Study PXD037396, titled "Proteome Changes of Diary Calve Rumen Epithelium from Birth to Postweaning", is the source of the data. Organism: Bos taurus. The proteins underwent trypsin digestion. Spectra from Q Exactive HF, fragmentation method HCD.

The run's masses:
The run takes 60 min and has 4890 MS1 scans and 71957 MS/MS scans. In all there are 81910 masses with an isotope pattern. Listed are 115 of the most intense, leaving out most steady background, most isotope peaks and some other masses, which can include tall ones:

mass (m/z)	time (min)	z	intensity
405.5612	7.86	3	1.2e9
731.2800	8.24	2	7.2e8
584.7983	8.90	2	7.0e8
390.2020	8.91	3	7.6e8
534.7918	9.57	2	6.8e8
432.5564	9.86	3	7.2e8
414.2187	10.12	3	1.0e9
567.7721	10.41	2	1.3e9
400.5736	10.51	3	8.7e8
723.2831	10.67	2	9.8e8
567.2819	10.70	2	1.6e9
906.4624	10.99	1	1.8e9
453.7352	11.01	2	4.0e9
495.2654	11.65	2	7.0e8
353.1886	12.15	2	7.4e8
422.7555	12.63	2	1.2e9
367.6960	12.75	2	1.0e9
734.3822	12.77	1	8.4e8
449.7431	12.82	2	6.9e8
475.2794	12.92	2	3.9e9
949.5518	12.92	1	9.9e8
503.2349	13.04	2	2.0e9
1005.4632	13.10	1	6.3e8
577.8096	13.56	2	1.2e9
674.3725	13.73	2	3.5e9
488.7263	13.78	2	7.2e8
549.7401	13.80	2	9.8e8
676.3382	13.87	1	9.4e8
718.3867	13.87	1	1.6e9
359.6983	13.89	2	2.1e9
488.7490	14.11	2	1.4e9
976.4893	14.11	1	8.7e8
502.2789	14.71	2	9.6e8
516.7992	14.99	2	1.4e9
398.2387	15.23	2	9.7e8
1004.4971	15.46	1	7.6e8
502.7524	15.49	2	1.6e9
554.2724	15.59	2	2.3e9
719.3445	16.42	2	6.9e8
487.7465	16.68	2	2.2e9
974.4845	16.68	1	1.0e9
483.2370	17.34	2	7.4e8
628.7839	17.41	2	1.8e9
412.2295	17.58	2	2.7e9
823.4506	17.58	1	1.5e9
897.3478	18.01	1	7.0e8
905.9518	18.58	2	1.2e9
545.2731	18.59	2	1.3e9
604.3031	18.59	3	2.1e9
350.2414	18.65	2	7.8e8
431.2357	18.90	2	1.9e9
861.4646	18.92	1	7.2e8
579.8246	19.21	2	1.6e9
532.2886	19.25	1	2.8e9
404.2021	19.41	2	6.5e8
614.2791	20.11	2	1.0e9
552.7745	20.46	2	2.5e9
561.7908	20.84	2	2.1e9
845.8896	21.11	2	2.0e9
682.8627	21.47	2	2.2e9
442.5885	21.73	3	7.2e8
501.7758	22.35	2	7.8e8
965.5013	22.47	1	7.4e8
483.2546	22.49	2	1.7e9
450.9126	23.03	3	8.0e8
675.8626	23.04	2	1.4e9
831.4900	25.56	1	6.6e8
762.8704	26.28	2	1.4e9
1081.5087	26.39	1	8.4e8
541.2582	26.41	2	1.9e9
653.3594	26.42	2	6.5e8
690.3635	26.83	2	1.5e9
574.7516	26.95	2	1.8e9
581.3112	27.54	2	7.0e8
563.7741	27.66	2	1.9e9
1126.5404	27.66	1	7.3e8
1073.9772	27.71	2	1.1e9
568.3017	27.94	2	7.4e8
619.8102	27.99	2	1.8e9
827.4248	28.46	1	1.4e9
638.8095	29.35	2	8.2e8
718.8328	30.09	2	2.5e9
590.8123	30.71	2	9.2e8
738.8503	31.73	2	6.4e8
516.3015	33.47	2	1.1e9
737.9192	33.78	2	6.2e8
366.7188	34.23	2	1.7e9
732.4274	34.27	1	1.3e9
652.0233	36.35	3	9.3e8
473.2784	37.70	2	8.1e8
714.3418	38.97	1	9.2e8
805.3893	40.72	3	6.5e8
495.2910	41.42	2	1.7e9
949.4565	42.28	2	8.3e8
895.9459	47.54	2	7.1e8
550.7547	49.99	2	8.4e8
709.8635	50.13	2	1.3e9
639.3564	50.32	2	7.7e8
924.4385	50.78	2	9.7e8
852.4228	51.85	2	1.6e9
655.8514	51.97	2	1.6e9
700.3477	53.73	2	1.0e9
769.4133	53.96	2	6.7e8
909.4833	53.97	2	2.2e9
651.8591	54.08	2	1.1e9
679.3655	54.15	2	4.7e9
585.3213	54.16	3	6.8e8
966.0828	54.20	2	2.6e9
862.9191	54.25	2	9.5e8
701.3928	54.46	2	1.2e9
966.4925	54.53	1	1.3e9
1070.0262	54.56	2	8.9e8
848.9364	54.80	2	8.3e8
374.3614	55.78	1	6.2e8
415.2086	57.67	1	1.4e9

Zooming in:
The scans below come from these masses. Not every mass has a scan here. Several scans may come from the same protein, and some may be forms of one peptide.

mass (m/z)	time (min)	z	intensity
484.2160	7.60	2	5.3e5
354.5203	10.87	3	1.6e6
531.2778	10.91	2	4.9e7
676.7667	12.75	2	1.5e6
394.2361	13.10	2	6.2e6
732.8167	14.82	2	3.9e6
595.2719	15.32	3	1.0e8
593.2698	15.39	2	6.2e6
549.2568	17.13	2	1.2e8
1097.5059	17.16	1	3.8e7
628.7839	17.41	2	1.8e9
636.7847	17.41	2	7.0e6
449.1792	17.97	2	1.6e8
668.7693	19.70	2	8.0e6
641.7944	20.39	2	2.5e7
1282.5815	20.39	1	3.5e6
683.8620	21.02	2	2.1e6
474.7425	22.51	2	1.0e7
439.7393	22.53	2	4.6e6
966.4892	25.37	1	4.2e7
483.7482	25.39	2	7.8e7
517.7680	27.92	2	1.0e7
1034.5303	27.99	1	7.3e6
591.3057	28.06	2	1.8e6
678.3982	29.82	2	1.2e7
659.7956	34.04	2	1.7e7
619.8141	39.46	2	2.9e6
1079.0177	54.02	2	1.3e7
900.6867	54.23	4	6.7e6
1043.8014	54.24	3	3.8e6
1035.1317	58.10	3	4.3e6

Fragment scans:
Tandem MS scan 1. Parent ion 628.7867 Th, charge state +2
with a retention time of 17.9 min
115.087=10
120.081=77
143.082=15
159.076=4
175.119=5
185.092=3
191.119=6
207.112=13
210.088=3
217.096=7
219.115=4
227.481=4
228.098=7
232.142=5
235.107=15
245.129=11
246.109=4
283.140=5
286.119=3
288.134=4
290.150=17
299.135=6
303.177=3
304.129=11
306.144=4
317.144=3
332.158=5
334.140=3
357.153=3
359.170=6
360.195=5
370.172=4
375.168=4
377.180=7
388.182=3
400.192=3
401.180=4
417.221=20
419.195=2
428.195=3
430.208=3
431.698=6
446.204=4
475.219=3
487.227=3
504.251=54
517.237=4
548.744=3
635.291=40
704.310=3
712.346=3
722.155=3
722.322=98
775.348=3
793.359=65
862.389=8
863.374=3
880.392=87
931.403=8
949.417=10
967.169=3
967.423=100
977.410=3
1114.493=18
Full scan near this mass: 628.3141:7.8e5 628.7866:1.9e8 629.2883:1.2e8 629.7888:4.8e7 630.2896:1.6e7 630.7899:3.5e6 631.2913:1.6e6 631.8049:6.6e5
Fragment annotation: 115.087 a2, 120.081 immonium F, 143.082 b2, 159.076 int SA, 175.119 y1, 207.112 int FS-CO, 217.096 int FS-H2O, 228.098 int SSA-H2O, 232.142 y2, 235.107 int FS, 246.109 int SSA, 288.134 int AFS-H2O, 290.150 b3, 303.177 y3, 306.144 int AFS, 359.170 b4-H2O, 360.195 y4, 377.180 b4, 388.182 y9-H2O^2, 400.192 y5-NH3, 417.221 y5, 431.698 y10-H2O^2, 446.204 b5-H2O, 487.227 y6-NH3, 504.251 y6, 517.237 b6-H2O, 548.744 y12-H2O^2, 635.291 y7, 704.310 y8-H2O, 722.322 y8, 775.348 y9-H2O, 793.359 y9, 862.389 y10-H2O, 863.374 y10-NH3, 880.392 y10, 949.417 y11-H2O, 967.423 y11, 1114.493 y12
Matches:
* AAFSSASMSGGAGR: 99%
From: KRT4 protein (KRT4, A4IFP2)

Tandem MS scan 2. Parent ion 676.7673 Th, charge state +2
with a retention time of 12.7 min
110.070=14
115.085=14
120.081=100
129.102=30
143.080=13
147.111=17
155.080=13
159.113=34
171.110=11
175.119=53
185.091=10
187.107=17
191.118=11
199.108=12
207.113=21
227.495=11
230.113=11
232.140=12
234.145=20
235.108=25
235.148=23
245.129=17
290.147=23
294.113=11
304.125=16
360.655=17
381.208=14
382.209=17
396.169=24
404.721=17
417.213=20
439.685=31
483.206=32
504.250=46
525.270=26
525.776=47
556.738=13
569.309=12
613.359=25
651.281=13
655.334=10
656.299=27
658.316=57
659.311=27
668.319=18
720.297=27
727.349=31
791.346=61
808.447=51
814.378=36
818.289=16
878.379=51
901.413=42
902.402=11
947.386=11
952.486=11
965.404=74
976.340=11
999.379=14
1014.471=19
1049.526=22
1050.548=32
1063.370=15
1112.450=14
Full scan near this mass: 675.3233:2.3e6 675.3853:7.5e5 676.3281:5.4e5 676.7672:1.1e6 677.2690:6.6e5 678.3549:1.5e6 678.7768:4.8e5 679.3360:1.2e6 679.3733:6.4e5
Compared with scan 1, the neutral mass is about 95.96 Da heavier. Recurring here: that scan's b2, b3, y1, y2, y5 and y6. Moved by the same mass: that scan's y8 to 818.289, y10 to 976.340, y11 to 1063.370.
Fragment annotation: 115.085 a2, 120.081 immonium F, 143.080 b2, 175.119 y1, 232.140 y2, 290.147 b3, 360.655 y8-H3PO4^2, 396.169 y9-H3PO4^2, 417.213 y5, 439.685 y10-H3PO4^2, 483.206 y11-H3PO4^2, 504.250 y6, 556.738 y12-H3PO4^2, 651.281 y7, 720.297 y8-H3PO4, 791.346 y9-H3PO4, 818.289 y8, 878.379 y10-H3PO4, 965.404 y11-H3PO4, 976.340 y10, 999.379 y11-CH4SO, 1063.370 y11, 1112.450 y12-H3PO4
Matches:
* AAFSSAS[+79.9663]M[+15.9949]SGGAGR: 99%
From: KRT4 protein (KRT4, A4IFP2)

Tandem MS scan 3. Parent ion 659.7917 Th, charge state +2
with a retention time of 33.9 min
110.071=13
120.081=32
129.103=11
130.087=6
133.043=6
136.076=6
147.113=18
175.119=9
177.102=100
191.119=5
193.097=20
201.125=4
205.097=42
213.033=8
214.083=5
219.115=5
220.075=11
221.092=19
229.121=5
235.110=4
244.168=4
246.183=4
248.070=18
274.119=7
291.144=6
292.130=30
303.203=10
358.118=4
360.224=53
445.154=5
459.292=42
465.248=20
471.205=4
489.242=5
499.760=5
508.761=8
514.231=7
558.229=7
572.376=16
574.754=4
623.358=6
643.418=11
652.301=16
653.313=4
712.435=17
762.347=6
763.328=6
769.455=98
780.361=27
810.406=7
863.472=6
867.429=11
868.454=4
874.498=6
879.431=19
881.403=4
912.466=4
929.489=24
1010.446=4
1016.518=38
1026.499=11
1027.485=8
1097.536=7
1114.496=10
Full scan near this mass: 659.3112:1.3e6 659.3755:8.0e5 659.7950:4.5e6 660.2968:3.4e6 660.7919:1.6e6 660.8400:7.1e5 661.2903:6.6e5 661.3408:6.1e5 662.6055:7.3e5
Fragment annotation: 120.081 immonium F, 129.103 y1-H2O, 130.087 y1-NH3, 133.043 immonium C(cam), 147.113 y1, 177.102 a2, 205.097 b2, 220.075 int SC[+57.0215]-CO, 235.110 int FS, 246.183 y2, 248.070 int SC[+57.0215], 274.119 b3-H2O, 292.130 b3, 303.203 y3, 360.224 y4, 459.292 y5, 465.248 y10-H3PO4^2, 508.761 y11-H3PO4^2, 514.231 y10^2, 572.376 y6, 643.418 y7, 712.435 y8-H3PO4, 769.455 y9-H3PO4, 810.406 y8, 867.429 y9, 929.489 y10-H3PO4, 1010.446 y10-NH3, 1016.518 y11-H3PO4, 1114.496 y11
Matches:
* GFSC[+57.0215]GS[+79.9663]AIVGGVK: 99%
From: KRT4 protein (KRT4, A4IFP2)

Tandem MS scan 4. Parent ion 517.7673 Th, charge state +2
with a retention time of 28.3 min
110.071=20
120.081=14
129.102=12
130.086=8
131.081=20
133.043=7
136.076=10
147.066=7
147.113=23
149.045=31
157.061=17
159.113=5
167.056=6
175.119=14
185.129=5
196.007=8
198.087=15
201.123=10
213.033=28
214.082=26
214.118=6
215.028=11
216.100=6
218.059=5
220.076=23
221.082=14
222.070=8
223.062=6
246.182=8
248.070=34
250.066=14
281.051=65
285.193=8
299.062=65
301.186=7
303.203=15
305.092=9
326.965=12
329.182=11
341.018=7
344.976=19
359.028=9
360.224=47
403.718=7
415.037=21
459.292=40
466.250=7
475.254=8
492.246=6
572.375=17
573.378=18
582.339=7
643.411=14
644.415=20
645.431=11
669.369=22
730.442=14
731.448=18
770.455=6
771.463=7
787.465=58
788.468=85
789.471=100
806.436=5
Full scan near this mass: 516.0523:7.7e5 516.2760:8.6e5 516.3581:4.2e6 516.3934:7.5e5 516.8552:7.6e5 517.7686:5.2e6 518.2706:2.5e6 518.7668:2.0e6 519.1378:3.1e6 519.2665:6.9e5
Against scan 3, this peptide measures about 284.05 Da lighter. Shared peaks include scan 3's y1, y2, y3, y4, y5, y6 and y7.
Fragment annotation: 129.102 y1-H2O, 130.086 y1-NH3, 133.043 immonium C(cam), 147.113 y1, 214.118 int VGG, 220.076 a2, 246.182 y2, 248.070 b2, 285.193 y3-H2O, 303.203 y3, 305.092 b3, 329.182 int GSAI, 360.224 y4, 459.292 y5, 572.375 y6, 643.411 y7, 730.442 y8, 787.465 y9
Matches:
* SC[+57.0215]GSAIVGGVK: 99%
From: KRT4 protein (KRT4, A4IFP2)

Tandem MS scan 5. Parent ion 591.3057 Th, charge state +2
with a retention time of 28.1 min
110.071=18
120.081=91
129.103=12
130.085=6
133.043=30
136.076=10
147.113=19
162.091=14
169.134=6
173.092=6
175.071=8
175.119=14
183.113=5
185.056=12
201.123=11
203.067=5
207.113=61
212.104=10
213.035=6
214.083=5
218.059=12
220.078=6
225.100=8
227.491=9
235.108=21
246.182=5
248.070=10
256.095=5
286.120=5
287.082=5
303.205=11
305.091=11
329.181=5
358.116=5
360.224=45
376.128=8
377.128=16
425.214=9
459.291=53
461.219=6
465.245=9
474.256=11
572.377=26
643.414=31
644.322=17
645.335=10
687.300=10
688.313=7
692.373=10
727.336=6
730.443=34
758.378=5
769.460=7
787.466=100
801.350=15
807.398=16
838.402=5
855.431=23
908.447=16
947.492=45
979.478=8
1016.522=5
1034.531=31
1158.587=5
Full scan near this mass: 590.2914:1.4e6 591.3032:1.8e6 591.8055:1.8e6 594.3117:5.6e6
Compared with scan 4, this peptide measures about 147.08 Da heavier. Recurring here: scan 4's y2, y3, y4, y5, y6, y7, y8 and y9.
Fragment annotation: 120.081 immonium F, 129.103 y1-H2O, 130.085 y1-NH3, 133.043 immonium C(cam), 147.113 y1, 207.113 a2, 218.059 int C[+57.0215]G, 235.108 b2, 246.182 y2, 248.070 int SC[+57.0215], 287.082 int SC[+57.0215]G-H2O, 303.205 y3, 305.091 int SC[+57.0215]G, 329.181 int GSAI, 360.224 y4, 376.128 int C[+57.0215]GSA, 377.128 b3-H2O, 459.291 y5, 465.245 y10-H2O^2, 474.256 y10^2, 572.377 y6, 643.414 y7, 730.443 y8, 769.460 y9-H2O, 787.466 y9, 947.492 y10, 1016.522 y11-H2O, 1034.531 y11
Matches:
* FSC[+57.0215]GSAIVGGVK: 99%
From: KRT4 protein (KRT4, A4IFP2)

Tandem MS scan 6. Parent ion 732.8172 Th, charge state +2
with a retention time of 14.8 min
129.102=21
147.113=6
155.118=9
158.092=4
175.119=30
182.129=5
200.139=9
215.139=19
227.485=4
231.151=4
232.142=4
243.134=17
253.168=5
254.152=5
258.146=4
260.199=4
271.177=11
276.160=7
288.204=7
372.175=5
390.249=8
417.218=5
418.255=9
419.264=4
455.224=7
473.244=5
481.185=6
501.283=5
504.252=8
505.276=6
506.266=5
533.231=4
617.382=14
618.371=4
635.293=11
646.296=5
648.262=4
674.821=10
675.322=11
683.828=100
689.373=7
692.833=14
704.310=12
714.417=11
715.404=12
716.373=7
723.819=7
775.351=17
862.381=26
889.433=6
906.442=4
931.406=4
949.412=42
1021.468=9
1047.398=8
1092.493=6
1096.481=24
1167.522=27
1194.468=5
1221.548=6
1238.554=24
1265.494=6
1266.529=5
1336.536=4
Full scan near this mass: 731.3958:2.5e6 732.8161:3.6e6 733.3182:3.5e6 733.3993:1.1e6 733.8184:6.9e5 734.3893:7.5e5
Compared with scan 2, the neutral mass is about 112.10 Da heavier. The peaks in common include that scan's y1, y2, y5 and y6.
Fragment annotation: 158.092 y1-NH3, 175.119 y1, 182.129 b2-H2O, 200.139 b2, 232.142 y2, 253.168 b3-H2O, 254.152 b3-NH3, 271.177 b3, 417.218 y5, 504.252 y6, 505.276 b5, 635.293 y7, 683.828 p-H3PO4^2, 704.310 y8-H3PO4, 723.819 p-H2O^2, 775.351 y9-H3PO4, 862.381 y10-H3PO4, 949.412 y11-H3PO4, 1047.398 y11, 1096.481 y12-H3PO4, 1167.522 y13-H3PO4, 1194.468 y12, 1238.554 y14-H3PO4, 1265.494 y13, 1336.536 y14
Matches:
* KAAFSSAS[+79.9663]MSGGAGR: 98%
From: KRT4 protein (KRT4, A4IFP2)

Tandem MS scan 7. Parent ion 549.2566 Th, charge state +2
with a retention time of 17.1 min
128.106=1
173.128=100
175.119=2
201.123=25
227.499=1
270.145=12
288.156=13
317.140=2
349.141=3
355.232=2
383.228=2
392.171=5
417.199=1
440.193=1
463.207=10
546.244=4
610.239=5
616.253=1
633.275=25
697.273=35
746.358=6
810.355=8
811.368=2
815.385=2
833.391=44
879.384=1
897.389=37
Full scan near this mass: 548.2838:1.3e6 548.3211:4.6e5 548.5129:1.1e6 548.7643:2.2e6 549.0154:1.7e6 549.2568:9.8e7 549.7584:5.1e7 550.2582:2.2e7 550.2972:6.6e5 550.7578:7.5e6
Fragment annotation: 173.128 a2, 175.119 y1, 201.123 b2, 270.145 b3-H2O, 288.156 b3, 317.140 y2-H2O, 349.141 y6^2, 383.228 b4-H2O, 392.171 y3, 440.193 y8-H2O^2, 463.207 y4, 546.244 y5-CH4SO, 610.239 y5, 633.275 y6-CH4SO, 697.273 y6, 746.358 y7-CH4SO, 810.355 y7, 833.391 y8-CH4SO, 879.384 y8-H2O, 897.389 y8
Matches:
* SISISM[+15.9949]AGC[+57.0215]R: 99%
From: KRT4 protein (KRT4, A4IFP2)

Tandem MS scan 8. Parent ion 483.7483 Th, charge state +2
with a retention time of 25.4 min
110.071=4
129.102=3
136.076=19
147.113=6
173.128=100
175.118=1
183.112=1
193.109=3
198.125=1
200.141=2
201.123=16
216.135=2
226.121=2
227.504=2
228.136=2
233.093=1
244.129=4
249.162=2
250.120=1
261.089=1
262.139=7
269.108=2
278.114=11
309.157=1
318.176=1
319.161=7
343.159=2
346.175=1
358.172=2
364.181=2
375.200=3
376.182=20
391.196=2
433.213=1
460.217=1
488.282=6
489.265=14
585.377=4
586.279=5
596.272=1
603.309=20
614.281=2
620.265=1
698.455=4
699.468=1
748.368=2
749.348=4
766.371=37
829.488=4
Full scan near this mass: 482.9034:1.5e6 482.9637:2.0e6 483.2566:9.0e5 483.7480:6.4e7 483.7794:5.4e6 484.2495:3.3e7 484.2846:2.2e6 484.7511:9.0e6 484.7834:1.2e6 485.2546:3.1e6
Fragment annotation: 129.102 y1-H2O, 136.076 immonium Y, 147.113 y1, 173.128 a2, 183.112 b2-H2O, 200.141 int NL-CO, 201.123 b2, 228.136 int NL, 244.129 y2-H2O, 250.120 int YN-CO, 262.139 y2, 278.114 int YN, 319.161 y3, 343.159 int LGGN[+0.9840], 346.175 b3-H2O, 358.172 y4-H2O, 376.182 y4, 391.196 int LYN, 460.217 b4-H2O, 489.265 y5, 586.279 y6-NH3, 603.309 y6, 749.348 y7-NH3, 766.371 y7
Matches:
* SLYNLGGN[+0.9840]K: 99%
From: KRT4 protein (KRT4, A4IFP2)

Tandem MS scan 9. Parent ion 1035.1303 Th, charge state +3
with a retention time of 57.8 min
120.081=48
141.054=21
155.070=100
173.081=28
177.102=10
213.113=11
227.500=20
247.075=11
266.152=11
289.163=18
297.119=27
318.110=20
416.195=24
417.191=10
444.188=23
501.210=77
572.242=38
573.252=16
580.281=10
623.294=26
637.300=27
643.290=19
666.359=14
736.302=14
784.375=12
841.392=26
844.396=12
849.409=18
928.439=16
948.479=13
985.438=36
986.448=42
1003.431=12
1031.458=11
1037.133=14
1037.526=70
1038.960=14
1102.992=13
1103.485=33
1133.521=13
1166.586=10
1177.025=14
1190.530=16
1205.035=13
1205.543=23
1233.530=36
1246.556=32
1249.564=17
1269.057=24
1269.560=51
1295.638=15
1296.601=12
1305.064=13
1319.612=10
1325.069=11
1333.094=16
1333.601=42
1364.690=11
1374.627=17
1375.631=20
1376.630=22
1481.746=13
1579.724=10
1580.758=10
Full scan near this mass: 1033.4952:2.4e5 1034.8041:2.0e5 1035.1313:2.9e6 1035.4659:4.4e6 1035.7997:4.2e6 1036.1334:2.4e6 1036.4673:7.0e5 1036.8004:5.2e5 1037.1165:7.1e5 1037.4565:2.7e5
Fragment annotation: 120.081 immonium F, 289.163 y3, 297.119 b4-NH3, 444.188 b5-NH3, 501.210 b6-NH3, 572.242 b7-NH3, 580.281 y6, 637.300 y7, 643.290 b8-NH3, 784.375 y8, 841.392 y9, 928.439 y10, 985.438 y11, 986.448 y11 isotope, 1031.458 b13-H2O, 1103.485 b14-NH3, 1246.556 y14, 1249.564 y30-NH3^2, 1374.627 y16, 1375.631 y16 isotope, 1376.630 y16 2nd isotope
Matches:
* QGAGFGAAGGFGAAGGFGSGFGAGGFGSGFGGSFGGR: 90%
From: KRT4 protein (KRT4, A4IFP2)

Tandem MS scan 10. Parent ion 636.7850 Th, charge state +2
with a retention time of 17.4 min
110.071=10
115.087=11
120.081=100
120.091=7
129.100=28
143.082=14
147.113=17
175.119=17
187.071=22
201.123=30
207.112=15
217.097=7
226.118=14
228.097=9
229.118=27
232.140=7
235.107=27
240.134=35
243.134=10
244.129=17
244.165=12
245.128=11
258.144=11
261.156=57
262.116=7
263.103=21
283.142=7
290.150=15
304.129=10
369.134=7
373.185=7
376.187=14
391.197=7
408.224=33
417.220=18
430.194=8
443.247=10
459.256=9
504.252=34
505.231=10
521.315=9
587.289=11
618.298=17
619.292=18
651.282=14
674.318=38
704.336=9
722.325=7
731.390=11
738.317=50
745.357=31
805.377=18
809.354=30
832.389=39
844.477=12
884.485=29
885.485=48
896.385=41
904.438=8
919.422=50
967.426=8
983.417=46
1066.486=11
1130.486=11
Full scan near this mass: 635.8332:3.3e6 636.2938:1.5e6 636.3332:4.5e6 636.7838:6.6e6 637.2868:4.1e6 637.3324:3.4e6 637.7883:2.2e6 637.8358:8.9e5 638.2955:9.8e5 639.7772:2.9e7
Against scan 1, this peptide measures about 16.00 Da heavier. Shared peaks include scan 1's b2, b3, y1, y2, y5 and y6. Moved by the same mass: that scan's y7 to 651.282, y8 to 738.317, y9 to 809.354, y10 to 896.385, y11 to 983.417.
Fragment annotation: 115.087 a2, 120.081 immonium F, 143.082 b2, 175.119 y1, 232.140 y2, 290.150 b3, 417.220 y5, 504.252 y6, 587.289 y7-CH4SO, 651.282 y7, 674.318 y8-CH4SO, 738.317 y8, 745.357 y9-CH4SO, 809.354 y9, 832.389 y10-CH4SO, 896.385 y10, 919.422 y11-CH4SO, 983.417 y11, 1066.486 y12-CH4SO, 1130.486 y12
Matches:
* AAFSSASM[+15.9949]SGGAGR: 99%
From: KRT4 protein (KRT4, A4IFP2)

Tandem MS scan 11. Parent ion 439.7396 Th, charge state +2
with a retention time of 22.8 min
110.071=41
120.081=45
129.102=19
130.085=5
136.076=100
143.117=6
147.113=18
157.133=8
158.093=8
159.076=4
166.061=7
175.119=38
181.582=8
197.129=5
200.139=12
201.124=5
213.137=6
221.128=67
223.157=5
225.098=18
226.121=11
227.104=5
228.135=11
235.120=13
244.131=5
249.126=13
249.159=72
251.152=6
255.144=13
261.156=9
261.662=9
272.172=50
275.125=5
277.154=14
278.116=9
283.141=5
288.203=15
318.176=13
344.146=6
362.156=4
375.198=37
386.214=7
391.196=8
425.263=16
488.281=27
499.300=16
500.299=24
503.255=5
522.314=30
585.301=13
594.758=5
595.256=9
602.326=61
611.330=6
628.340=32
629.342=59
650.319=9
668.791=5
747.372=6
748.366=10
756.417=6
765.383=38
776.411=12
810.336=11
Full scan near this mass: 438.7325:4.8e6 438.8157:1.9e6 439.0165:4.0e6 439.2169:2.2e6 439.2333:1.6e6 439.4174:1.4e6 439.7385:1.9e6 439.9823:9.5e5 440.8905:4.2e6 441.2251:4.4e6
Fragment annotation: 129.102 y1-H2O, 130.085 y1-NH3, 136.076 immonium Y, 147.113 y1, 228.135 int LGG, 244.131 y2-NH3, 249.159 a2, 261.156 y2, 277.154 b2, 318.176 y3, 375.198 y4, 391.196 b3, 488.281 y5, 585.301 y6-NH3, 602.326 y6, 748.366 y7-NH3, 765.383 y7
Matches:
* LYNLGGNK: 99%
From: KRT4 protein (KRT4, A4IFP2)

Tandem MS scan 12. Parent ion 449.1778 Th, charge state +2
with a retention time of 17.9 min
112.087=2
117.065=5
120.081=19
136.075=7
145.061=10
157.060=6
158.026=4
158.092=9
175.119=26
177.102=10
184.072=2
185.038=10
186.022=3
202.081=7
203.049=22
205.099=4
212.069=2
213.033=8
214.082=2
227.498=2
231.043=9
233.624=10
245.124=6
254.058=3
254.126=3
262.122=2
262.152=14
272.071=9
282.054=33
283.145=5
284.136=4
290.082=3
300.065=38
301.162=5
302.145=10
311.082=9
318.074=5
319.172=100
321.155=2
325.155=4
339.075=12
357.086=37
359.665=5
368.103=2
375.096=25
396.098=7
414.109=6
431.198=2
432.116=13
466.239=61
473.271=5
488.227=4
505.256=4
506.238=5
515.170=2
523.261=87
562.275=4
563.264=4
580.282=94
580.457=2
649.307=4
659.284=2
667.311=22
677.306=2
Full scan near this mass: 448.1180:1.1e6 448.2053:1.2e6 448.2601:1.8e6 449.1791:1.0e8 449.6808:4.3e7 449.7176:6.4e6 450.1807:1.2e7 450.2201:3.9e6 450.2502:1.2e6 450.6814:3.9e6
Fragment annotation: 112.087 immonium R-NH3, 117.065 int SG-CO, 120.081 immonium F, 145.061 int SG, 158.092 y1-NH3, 175.119 y1, 184.072 int SGG-H2O, 202.081 int SGG, 203.049 a2, 213.033 b2-H2O, 231.043 b2, 233.624 y4^2, 245.124 y2-NH3, 262.152 y2, 290.082 a3, 300.065 b3-H2O, 301.162 y3-H2O, 302.145 y3-NH3, 318.074 b3, 319.172 y3, 325.155 y7-H2O^2, 357.086 b4-H2O, 375.096 b4, 414.109 b5-H2O, 432.116 b5, 466.239 y4, 506.238 y5-NH3, 523.261 y5, 562.275 y6-H2O, 580.282 y6, 649.307 y7-H2O, 667.311 y7
Matches:
* C[+39.9949]SSGGFGSR: 75%
* something else: 25%
From: KRT4 protein (KRT4, A4IFP2), if the peptide is right

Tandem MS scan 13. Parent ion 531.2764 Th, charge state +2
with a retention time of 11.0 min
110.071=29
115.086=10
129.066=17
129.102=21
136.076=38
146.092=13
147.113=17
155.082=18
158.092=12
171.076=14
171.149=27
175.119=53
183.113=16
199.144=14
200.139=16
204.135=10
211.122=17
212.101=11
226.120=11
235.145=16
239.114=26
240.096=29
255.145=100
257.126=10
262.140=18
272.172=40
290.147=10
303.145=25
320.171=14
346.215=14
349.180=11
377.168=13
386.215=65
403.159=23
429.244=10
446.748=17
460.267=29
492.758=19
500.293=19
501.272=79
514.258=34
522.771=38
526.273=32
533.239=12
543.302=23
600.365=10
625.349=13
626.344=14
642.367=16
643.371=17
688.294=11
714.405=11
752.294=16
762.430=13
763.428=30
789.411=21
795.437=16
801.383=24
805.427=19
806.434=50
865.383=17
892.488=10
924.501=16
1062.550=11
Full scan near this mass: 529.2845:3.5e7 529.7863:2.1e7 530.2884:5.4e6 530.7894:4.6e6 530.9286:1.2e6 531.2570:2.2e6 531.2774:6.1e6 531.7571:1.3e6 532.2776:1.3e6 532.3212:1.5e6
Fragment annotation: 136.076 immonium Y, 158.092 y1-NH3, 175.119 y1, 212.101 int GGP, 239.114 b2-H2O, 240.096 b2-NH3, 255.145 y2-NH3, 257.126 b2, 272.172 y2, 386.215 y4, 403.159 b3-NH3, 522.771 p-NH3^2, 526.273 y5-NH3, 543.302 y5, 625.349 y6-NH3, 642.367 y6, 805.427 y7
Matches:
* QQYVR[+0.9840]GGPR: 90%
From: KRT4 protein (KRT4, A4IFP2)

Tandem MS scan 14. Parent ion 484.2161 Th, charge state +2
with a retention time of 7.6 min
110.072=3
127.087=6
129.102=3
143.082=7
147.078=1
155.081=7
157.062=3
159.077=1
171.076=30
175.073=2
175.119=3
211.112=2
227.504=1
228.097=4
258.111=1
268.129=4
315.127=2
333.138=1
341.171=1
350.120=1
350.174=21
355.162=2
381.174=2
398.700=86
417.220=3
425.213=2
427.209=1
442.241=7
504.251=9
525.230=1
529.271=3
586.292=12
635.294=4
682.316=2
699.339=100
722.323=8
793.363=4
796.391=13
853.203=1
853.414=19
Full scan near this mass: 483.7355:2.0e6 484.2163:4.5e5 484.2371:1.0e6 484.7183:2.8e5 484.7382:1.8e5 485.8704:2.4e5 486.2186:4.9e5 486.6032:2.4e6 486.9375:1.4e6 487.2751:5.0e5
Against scan 1, the neutral mass is about 289.14 Da lighter. Shared peaks include that scan's y1, y5, y6, y7, y8 and y9.
Fragment annotation: 147.078 a2, 157.062 b2-H2O, 175.073 b2, 175.119 y1, 228.097 b3-H2O, 315.127 b4-H2O, 333.138 b4, 417.220 y5, 504.251 y6, 635.294 y7, 722.323 y8, 793.363 y9
Matches:
* SSASMSGGAGR: 90%
From: KRT4 protein (KRT4, A4IFP2)

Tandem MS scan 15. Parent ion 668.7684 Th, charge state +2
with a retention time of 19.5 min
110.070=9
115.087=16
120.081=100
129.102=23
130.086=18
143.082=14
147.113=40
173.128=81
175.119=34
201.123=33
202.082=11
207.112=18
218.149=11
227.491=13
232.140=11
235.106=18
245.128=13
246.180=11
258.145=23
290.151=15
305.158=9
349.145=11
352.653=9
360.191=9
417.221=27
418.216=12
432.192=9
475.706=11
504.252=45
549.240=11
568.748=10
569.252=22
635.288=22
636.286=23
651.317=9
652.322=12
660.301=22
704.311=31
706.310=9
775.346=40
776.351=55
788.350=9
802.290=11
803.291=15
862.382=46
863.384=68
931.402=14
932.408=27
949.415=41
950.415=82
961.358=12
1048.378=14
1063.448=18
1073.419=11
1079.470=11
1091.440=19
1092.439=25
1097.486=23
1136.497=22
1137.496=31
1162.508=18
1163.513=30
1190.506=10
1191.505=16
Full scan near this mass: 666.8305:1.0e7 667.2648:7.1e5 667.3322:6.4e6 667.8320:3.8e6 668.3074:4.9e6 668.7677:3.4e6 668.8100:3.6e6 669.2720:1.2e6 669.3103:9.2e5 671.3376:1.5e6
Against scan 2, this peptide measures about 16.00 Da lighter. Recurring here: that scan's b2, b3, y1, y2, y5 and y6. Moved by the same mass: scan 2's y7 to 635.288, y8 to 802.290.
Fragment annotation: 115.087 a2, 120.081 immonium F, 143.082 b2, 175.119 y1, 202.082 int SGG, 232.140 y2, 290.151 b3, 417.221 y5, 504.252 y6, 635.288 y7, 704.311 y8-H3PO4, 775.346 y9-H3PO4, 802.290 y8, 862.382 y10-H3PO4, 949.415 y11-H3PO4
Matches:
* AAFSSAS[+79.9663]MSGGAGR: 99%
From: KRT4 protein (KRT4, A4IFP2)

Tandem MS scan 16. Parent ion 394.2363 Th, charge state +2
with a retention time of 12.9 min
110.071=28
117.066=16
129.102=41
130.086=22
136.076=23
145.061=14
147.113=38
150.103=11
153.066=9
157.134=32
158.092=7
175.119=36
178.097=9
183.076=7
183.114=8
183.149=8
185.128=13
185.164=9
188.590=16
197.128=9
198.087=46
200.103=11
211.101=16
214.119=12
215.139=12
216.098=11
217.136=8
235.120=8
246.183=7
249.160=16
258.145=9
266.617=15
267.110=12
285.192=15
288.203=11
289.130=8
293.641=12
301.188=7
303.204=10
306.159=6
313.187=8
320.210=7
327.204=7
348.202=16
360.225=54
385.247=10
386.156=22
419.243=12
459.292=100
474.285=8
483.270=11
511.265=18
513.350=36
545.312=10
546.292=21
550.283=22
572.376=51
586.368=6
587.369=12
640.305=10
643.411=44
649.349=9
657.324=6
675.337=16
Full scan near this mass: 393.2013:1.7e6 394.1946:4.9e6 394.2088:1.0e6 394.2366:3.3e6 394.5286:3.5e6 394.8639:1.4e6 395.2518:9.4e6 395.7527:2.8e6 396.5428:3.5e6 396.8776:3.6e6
Compared with scan 4, the neutral mass is about 247.06 Da lighter. Recurring here: scan 4's y1, y2, y3, y4, y5, y6 and y7.
Fragment annotation: 117.066 a2, 129.102 y1-H2O, 130.086 y1-NH3, 145.061 b2, 147.113 y1, 198.087 b3-H2O, 214.119 int VGG, 216.098 b3, 246.183 y2, 285.192 y3-H2O, 303.204 y3, 313.187 int VGGV, 327.204 int IVGG, 360.225 y4, 459.292 y5, 572.376 y6, 643.411 y7
Matches:
* GSAIVGGVK: 99%
From: KRT4 protein (KRT4, A4IFP2)

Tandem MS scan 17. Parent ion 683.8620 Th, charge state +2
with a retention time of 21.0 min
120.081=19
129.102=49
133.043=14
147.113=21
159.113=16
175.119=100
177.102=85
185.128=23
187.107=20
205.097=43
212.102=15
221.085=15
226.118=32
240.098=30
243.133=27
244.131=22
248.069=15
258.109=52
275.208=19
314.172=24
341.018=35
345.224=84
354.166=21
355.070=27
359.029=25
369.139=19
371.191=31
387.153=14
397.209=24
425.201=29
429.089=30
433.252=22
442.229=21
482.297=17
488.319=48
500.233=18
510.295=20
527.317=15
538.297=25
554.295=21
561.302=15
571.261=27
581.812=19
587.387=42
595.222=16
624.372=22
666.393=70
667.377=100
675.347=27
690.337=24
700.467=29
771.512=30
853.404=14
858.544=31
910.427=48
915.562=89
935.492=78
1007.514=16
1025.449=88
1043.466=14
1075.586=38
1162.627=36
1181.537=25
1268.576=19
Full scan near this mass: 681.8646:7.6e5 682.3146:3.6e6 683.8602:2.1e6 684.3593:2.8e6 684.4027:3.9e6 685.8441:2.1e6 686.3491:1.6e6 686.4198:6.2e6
Against scan 5, the neutral mass is about 185.11 Da heavier. The peaks in common include that scan's y1. Shifted by that mass: that scan's y3 to 488.319 (y5 here), y8 to 915.562 (y10 here).
Fragment annotation: 120.081 immonium F, 129.102 y1-H2O, 133.043 immonium C(cam), 147.113 y1, 177.102 a2, 205.097 b2, 275.208 y2, 488.319 y5, 538.297 y11^2, 581.812 y12^2, 587.387 y6, 675.347 p-NH3^2, 700.467 y7, 771.512 y8, 858.544 y9, 915.562 y10, 1075.586 y11, 1162.627 y12
Matches:
* GFSC[+57.0215]GSAIVGGVKK: 99%
From: KRT4 protein (KRT4, A4IFP2)

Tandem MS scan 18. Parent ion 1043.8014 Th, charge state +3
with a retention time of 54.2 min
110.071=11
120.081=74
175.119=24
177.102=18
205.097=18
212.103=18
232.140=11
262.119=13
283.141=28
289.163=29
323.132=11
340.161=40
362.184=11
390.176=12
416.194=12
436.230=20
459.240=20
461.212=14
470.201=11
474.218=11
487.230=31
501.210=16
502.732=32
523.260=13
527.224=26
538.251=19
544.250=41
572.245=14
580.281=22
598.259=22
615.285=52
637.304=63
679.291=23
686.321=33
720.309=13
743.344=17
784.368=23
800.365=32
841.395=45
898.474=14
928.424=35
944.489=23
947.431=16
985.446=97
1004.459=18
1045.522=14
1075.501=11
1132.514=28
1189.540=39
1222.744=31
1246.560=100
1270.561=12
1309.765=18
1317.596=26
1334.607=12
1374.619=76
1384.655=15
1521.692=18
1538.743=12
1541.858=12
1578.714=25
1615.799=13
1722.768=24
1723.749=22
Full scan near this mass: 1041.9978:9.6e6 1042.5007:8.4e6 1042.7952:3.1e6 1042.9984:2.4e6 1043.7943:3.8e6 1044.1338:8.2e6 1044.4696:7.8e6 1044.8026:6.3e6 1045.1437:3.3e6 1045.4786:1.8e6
Compared with scan 9, this peptide measures about 26.01 Da heavier. Recurring here: that scan's y6, y7, y8, y9, y10, y11, y14 and y16.
Fragment annotation: 120.081 immonium F, 175.119 y1, 177.102 int GF-CO, 205.097 int GF, 212.103 b2, 232.140 y2, 262.119 int GFG, 283.141 b3, 289.163 y3, 323.132 b4-NH3, 340.161 b4, 436.230 y4, 470.201 b5-NH3, 487.230 b5, 523.260 y5, 527.224 b6-NH3, 544.250 b6, 580.281 y6, 598.259 b7-NH3, 615.285 b7, 637.304 y7, 679.291 y16-NH3^2, 686.321 b8, 743.344 b9, 784.368 y8, 800.365 b10, 841.395 y9, 928.424 y10, 947.431 b11, 985.446 y11, 1004.459 b12, 1075.501 b13, 1132.514 y12, 1189.540 y13, 1246.560 y14, 1317.596 y15, 1374.619 y16, 1521.692 y17, 1578.714 y18, 1722.768 y20
Matches:
* [+26.0157]-QGAGFGAAGGFGAAGGFGSGFGAGGFGSGFGGSFGGR: 90%
From: KRT4 protein (KRT4, A4IFP2)

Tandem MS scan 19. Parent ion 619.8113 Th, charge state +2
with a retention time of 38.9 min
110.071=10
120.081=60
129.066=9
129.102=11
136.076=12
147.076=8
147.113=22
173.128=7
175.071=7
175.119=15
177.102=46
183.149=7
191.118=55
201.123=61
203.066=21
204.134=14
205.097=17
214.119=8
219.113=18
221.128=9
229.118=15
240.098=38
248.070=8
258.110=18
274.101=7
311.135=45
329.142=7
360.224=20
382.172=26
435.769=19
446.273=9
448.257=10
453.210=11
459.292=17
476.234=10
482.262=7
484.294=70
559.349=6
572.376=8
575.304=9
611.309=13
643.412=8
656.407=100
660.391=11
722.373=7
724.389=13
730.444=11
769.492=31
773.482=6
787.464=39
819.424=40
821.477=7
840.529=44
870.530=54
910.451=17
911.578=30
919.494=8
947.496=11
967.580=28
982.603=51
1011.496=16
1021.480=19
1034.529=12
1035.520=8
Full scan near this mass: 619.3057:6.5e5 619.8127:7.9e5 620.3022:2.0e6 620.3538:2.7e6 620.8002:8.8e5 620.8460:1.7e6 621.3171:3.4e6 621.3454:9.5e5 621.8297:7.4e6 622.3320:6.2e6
Against scan 5, this peptide measures about 57.01 Da heavier. The peaks in common include scan 5's y4, y5, y6, y7, y8, y9, y10 and y11.
Fragment annotation: 120.081 immonium F, 129.102 y1-H2O, 147.113 y1, 177.102 a2, 205.097 b2, 214.119 int VGG, 360.224 y4, 459.292 y5, 572.376 y6, 643.412 y7, 730.444 y8, 787.464 y9, 947.496 y10, 1034.529 y11
Matches:
* GFSC[+57.0215]GSAIVGGVK: 99%
From: KRT4 protein (KRT4, A4IFP2)

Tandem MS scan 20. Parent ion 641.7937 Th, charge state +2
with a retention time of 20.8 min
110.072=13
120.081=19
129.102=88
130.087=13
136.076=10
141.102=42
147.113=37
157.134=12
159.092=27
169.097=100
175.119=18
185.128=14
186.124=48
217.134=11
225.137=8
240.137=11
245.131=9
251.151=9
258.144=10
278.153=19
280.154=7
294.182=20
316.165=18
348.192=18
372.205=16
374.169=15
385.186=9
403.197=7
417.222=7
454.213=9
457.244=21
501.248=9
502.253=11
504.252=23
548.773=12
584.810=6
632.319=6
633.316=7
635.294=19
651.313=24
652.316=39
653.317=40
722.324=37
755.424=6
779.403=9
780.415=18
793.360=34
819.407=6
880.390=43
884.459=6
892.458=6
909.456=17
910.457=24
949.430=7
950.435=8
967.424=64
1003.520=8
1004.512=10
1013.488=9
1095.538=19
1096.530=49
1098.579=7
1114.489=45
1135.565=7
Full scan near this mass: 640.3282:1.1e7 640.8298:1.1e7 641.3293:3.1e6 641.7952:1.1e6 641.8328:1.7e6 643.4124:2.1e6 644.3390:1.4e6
Compared with scan 1, the neutral mass is about 26.01 Da heavier. The peaks in common include that scan's y5, y6, y7, y8, y9, y10, y11 and y12. Shifted by that mass: that scan's b2 to 169.097, b3 to 316.165, b4 to 403.197.
Fragment annotation: 120.081 immonium F, 141.102 a2, 169.097 b2, 175.119 y1, 316.165 b3, 385.186 b4-H2O, 403.197 b4, 417.222 y5, 504.252 y6, 635.294 y7, 722.324 y8, 793.360 y9, 880.390 y10, 967.424 y11, 1114.489 y12
Matches:
* [+26.0157]-AAFSSASMSGGAGR: 85%
* something else: 15%
From: KRT4 protein (KRT4, A4IFP2)

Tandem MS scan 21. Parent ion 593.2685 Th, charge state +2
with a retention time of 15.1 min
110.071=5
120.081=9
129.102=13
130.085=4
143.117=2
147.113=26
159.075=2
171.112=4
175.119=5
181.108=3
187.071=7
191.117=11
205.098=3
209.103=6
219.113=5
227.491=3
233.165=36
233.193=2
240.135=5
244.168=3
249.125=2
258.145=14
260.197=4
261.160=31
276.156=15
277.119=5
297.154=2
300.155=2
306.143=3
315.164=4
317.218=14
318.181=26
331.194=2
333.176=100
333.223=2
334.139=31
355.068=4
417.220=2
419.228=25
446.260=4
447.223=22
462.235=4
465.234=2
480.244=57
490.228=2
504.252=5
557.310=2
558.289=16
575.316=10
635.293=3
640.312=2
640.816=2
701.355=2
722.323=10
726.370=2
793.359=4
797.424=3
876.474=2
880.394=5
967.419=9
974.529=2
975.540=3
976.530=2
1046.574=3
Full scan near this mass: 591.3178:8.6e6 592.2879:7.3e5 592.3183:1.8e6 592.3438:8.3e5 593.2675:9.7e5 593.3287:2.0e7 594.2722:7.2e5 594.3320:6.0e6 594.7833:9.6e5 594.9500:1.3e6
Against scan 1, the neutral mass is about 71.04 Da lighter. Recurring here: scan 1's y1, y5, y6, y7, y8, y9, y10 and y11. Moved by the same mass: scan 1's b3 to 219.113 (b2 here), b4 to 306.143 (b3 here).
Fragment annotation: 120.081 immonium F, 175.119 y1, 191.117 a2, 219.113 b2, 306.143 b3, 417.220 y5, 504.252 y6, 635.293 y7, 722.323 y8, 793.359 y9, 880.394 y10, 967.419 y11
Matches:
* AFSSASMSGGAGR: 90%
From: KRT4 protein (KRT4, A4IFP2)

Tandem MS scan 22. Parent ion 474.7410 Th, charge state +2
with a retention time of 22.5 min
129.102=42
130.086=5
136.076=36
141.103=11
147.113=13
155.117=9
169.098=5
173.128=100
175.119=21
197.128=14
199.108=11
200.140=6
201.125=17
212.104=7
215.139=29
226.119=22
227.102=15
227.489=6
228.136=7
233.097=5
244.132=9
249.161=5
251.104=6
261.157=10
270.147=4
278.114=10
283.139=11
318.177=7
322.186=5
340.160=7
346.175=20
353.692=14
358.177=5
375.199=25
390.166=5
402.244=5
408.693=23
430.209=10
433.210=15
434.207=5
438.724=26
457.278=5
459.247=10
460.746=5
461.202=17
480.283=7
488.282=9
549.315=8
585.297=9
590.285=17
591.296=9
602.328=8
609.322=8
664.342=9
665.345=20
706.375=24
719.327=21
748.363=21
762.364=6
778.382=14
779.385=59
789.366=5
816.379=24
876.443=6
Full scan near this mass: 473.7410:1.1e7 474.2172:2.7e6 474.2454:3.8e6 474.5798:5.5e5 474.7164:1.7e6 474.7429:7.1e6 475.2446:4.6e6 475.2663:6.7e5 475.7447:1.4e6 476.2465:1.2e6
Compared with scan 8, the neutral mass is about 18.01 Da lighter. Recurring here: scan 8's b2 and y1. Moved by the same mass: that scan's y6 to 585.297, y7 to 748.363.
Fragment annotation: 129.102 y1-H2O, 130.086 y1-NH3, 136.076 immonium Y, 147.113 y1, 173.128 a2, 201.125 b2, 228.136 int LGG, 244.132 y2-NH3, 261.157 y2, 318.177 y3, 346.175 b3-H2O, 358.177 y4-NH3, 375.199 y4, 433.210 a4, 461.202 b4, 488.282 y5, 585.297 y6, 748.363 y7
Matches:
* SLYN[-17.0265]LGGNK: 70%
* something else: 30%
From: KRT4 protein (KRT4, A4IFP2), if the peptide is right

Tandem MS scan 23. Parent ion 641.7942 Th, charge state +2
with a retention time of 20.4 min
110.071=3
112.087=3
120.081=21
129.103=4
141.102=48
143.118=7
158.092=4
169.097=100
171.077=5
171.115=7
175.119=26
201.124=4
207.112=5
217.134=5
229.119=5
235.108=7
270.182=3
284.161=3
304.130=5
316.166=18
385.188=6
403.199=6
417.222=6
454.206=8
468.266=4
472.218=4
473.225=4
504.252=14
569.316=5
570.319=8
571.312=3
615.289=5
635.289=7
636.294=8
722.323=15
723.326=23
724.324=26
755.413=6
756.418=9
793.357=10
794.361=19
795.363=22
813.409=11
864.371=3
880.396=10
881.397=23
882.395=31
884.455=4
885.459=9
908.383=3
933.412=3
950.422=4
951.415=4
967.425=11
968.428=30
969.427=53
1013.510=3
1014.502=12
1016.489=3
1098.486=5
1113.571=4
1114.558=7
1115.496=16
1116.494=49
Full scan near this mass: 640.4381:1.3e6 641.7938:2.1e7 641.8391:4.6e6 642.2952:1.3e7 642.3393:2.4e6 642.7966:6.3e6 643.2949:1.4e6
Same precursor as scan 20 and at about the same time. Shared peaks include that scan's y1, y5, y6, y7, y8, y9, y10 and y11.
Fragment annotation: 112.087 immonium R-NH3, 120.081 immonium F, 141.102 a2, 158.092 y1-NH3, 169.097 b2, 175.119 y1, 316.166 b3, 385.188 b4-H2O, 403.199 b4, 417.222 y5, 472.218 b5-H2O, 504.252 y6, 635.289 y7, 722.323 y8, 793.357 y9, 880.396 y10, 967.425 y11
Matches:
* [+26.0157]-AAFSSASMSGGAGR: 85%
* something else: 15%
From: KRT4 protein (KRT4, A4IFP2)

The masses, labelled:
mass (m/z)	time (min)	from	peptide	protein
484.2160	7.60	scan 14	SSASMSGGAGR	KRT4
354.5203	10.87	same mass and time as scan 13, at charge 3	QQYVR[+0.9840]GGPR	KRT4
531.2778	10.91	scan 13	QQYVR[+0.9840]GGPR	KRT4
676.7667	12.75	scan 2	AAFSSAS[+79.9663]M[+15.9949]SGGAGR	KRT4
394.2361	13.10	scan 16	GSAIVGGVK	KRT4
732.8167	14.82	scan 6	KAAFSSAS[+79.9663]MSGGAGR	KRT4
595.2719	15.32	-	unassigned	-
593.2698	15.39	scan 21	AFSSASMSGGAGR	KRT4
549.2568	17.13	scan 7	SISISM[+15.9949]AGC[+57.0215]R	KRT4
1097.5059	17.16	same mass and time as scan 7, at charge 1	SISISM[+15.9949]AGC[+57.0215]R	KRT4
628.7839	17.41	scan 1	AAFSSASMSGGAGR	KRT4
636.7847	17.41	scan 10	AAFSSASM[+15.9949]SGGAGR	KRT4
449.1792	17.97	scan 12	C[+39.9949]SSGGFGSR (uncertain)	KRT4, if the peptide is right
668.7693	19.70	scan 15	AAFSSAS[+79.9663]MSGGAGR	KRT4
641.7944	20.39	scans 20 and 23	[+26.0157]-AAFSSASMSGGAGR	KRT4
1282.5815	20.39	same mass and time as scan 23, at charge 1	[+26.0157]-AAFSSASMSGGAGR	KRT4
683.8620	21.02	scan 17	GFSC[+57.0215]GSAIVGGVKK	KRT4
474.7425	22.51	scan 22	SLYN[-17.0265]LGGNK (uncertain)	KRT4, if the peptide is right
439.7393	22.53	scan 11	LYNLGGNK	KRT4
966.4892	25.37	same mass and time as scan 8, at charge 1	SLYNLGGN[+0.9840]K	KRT4
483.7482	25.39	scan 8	SLYNLGGN[+0.9840]K	KRT4
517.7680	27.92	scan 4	SC[+57.0215]GSAIVGGVK	KRT4
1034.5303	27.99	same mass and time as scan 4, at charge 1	SC[+57.0215]GSAIVGGVK	KRT4
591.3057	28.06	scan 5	FSC[+57.0215]GSAIVGGVK	KRT4
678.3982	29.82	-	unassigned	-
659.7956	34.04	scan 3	GFSC[+57.0215]GS[+79.9663]AIVGGVK	KRT4
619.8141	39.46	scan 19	GFSC[+57.0215]GSAIVGGVK	KRT4
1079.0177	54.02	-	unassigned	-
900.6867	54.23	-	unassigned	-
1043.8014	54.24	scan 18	[+26.0157]-QGAGFGAAGGFGAAGGFGSGFGAGGFGSGFGGSFGGR	KRT4
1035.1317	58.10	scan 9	QGAGFGAAGGFGAAGGFGSGFGAGGFGSGFGGSFGGR	KRT4

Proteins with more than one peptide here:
- Scans 1, 2, 3, 4, 5, 6, 7, 8, 9, 10, 11, 13, 14, 15, 16, 17, 18, 19, 20, 21 and 23: 14 peptides of KRT4 protein (KRT4, A4IFP2). These scans cover residues 5-41 and 51-106 of its 549 residues. Scans 12 and 22 may belong here too.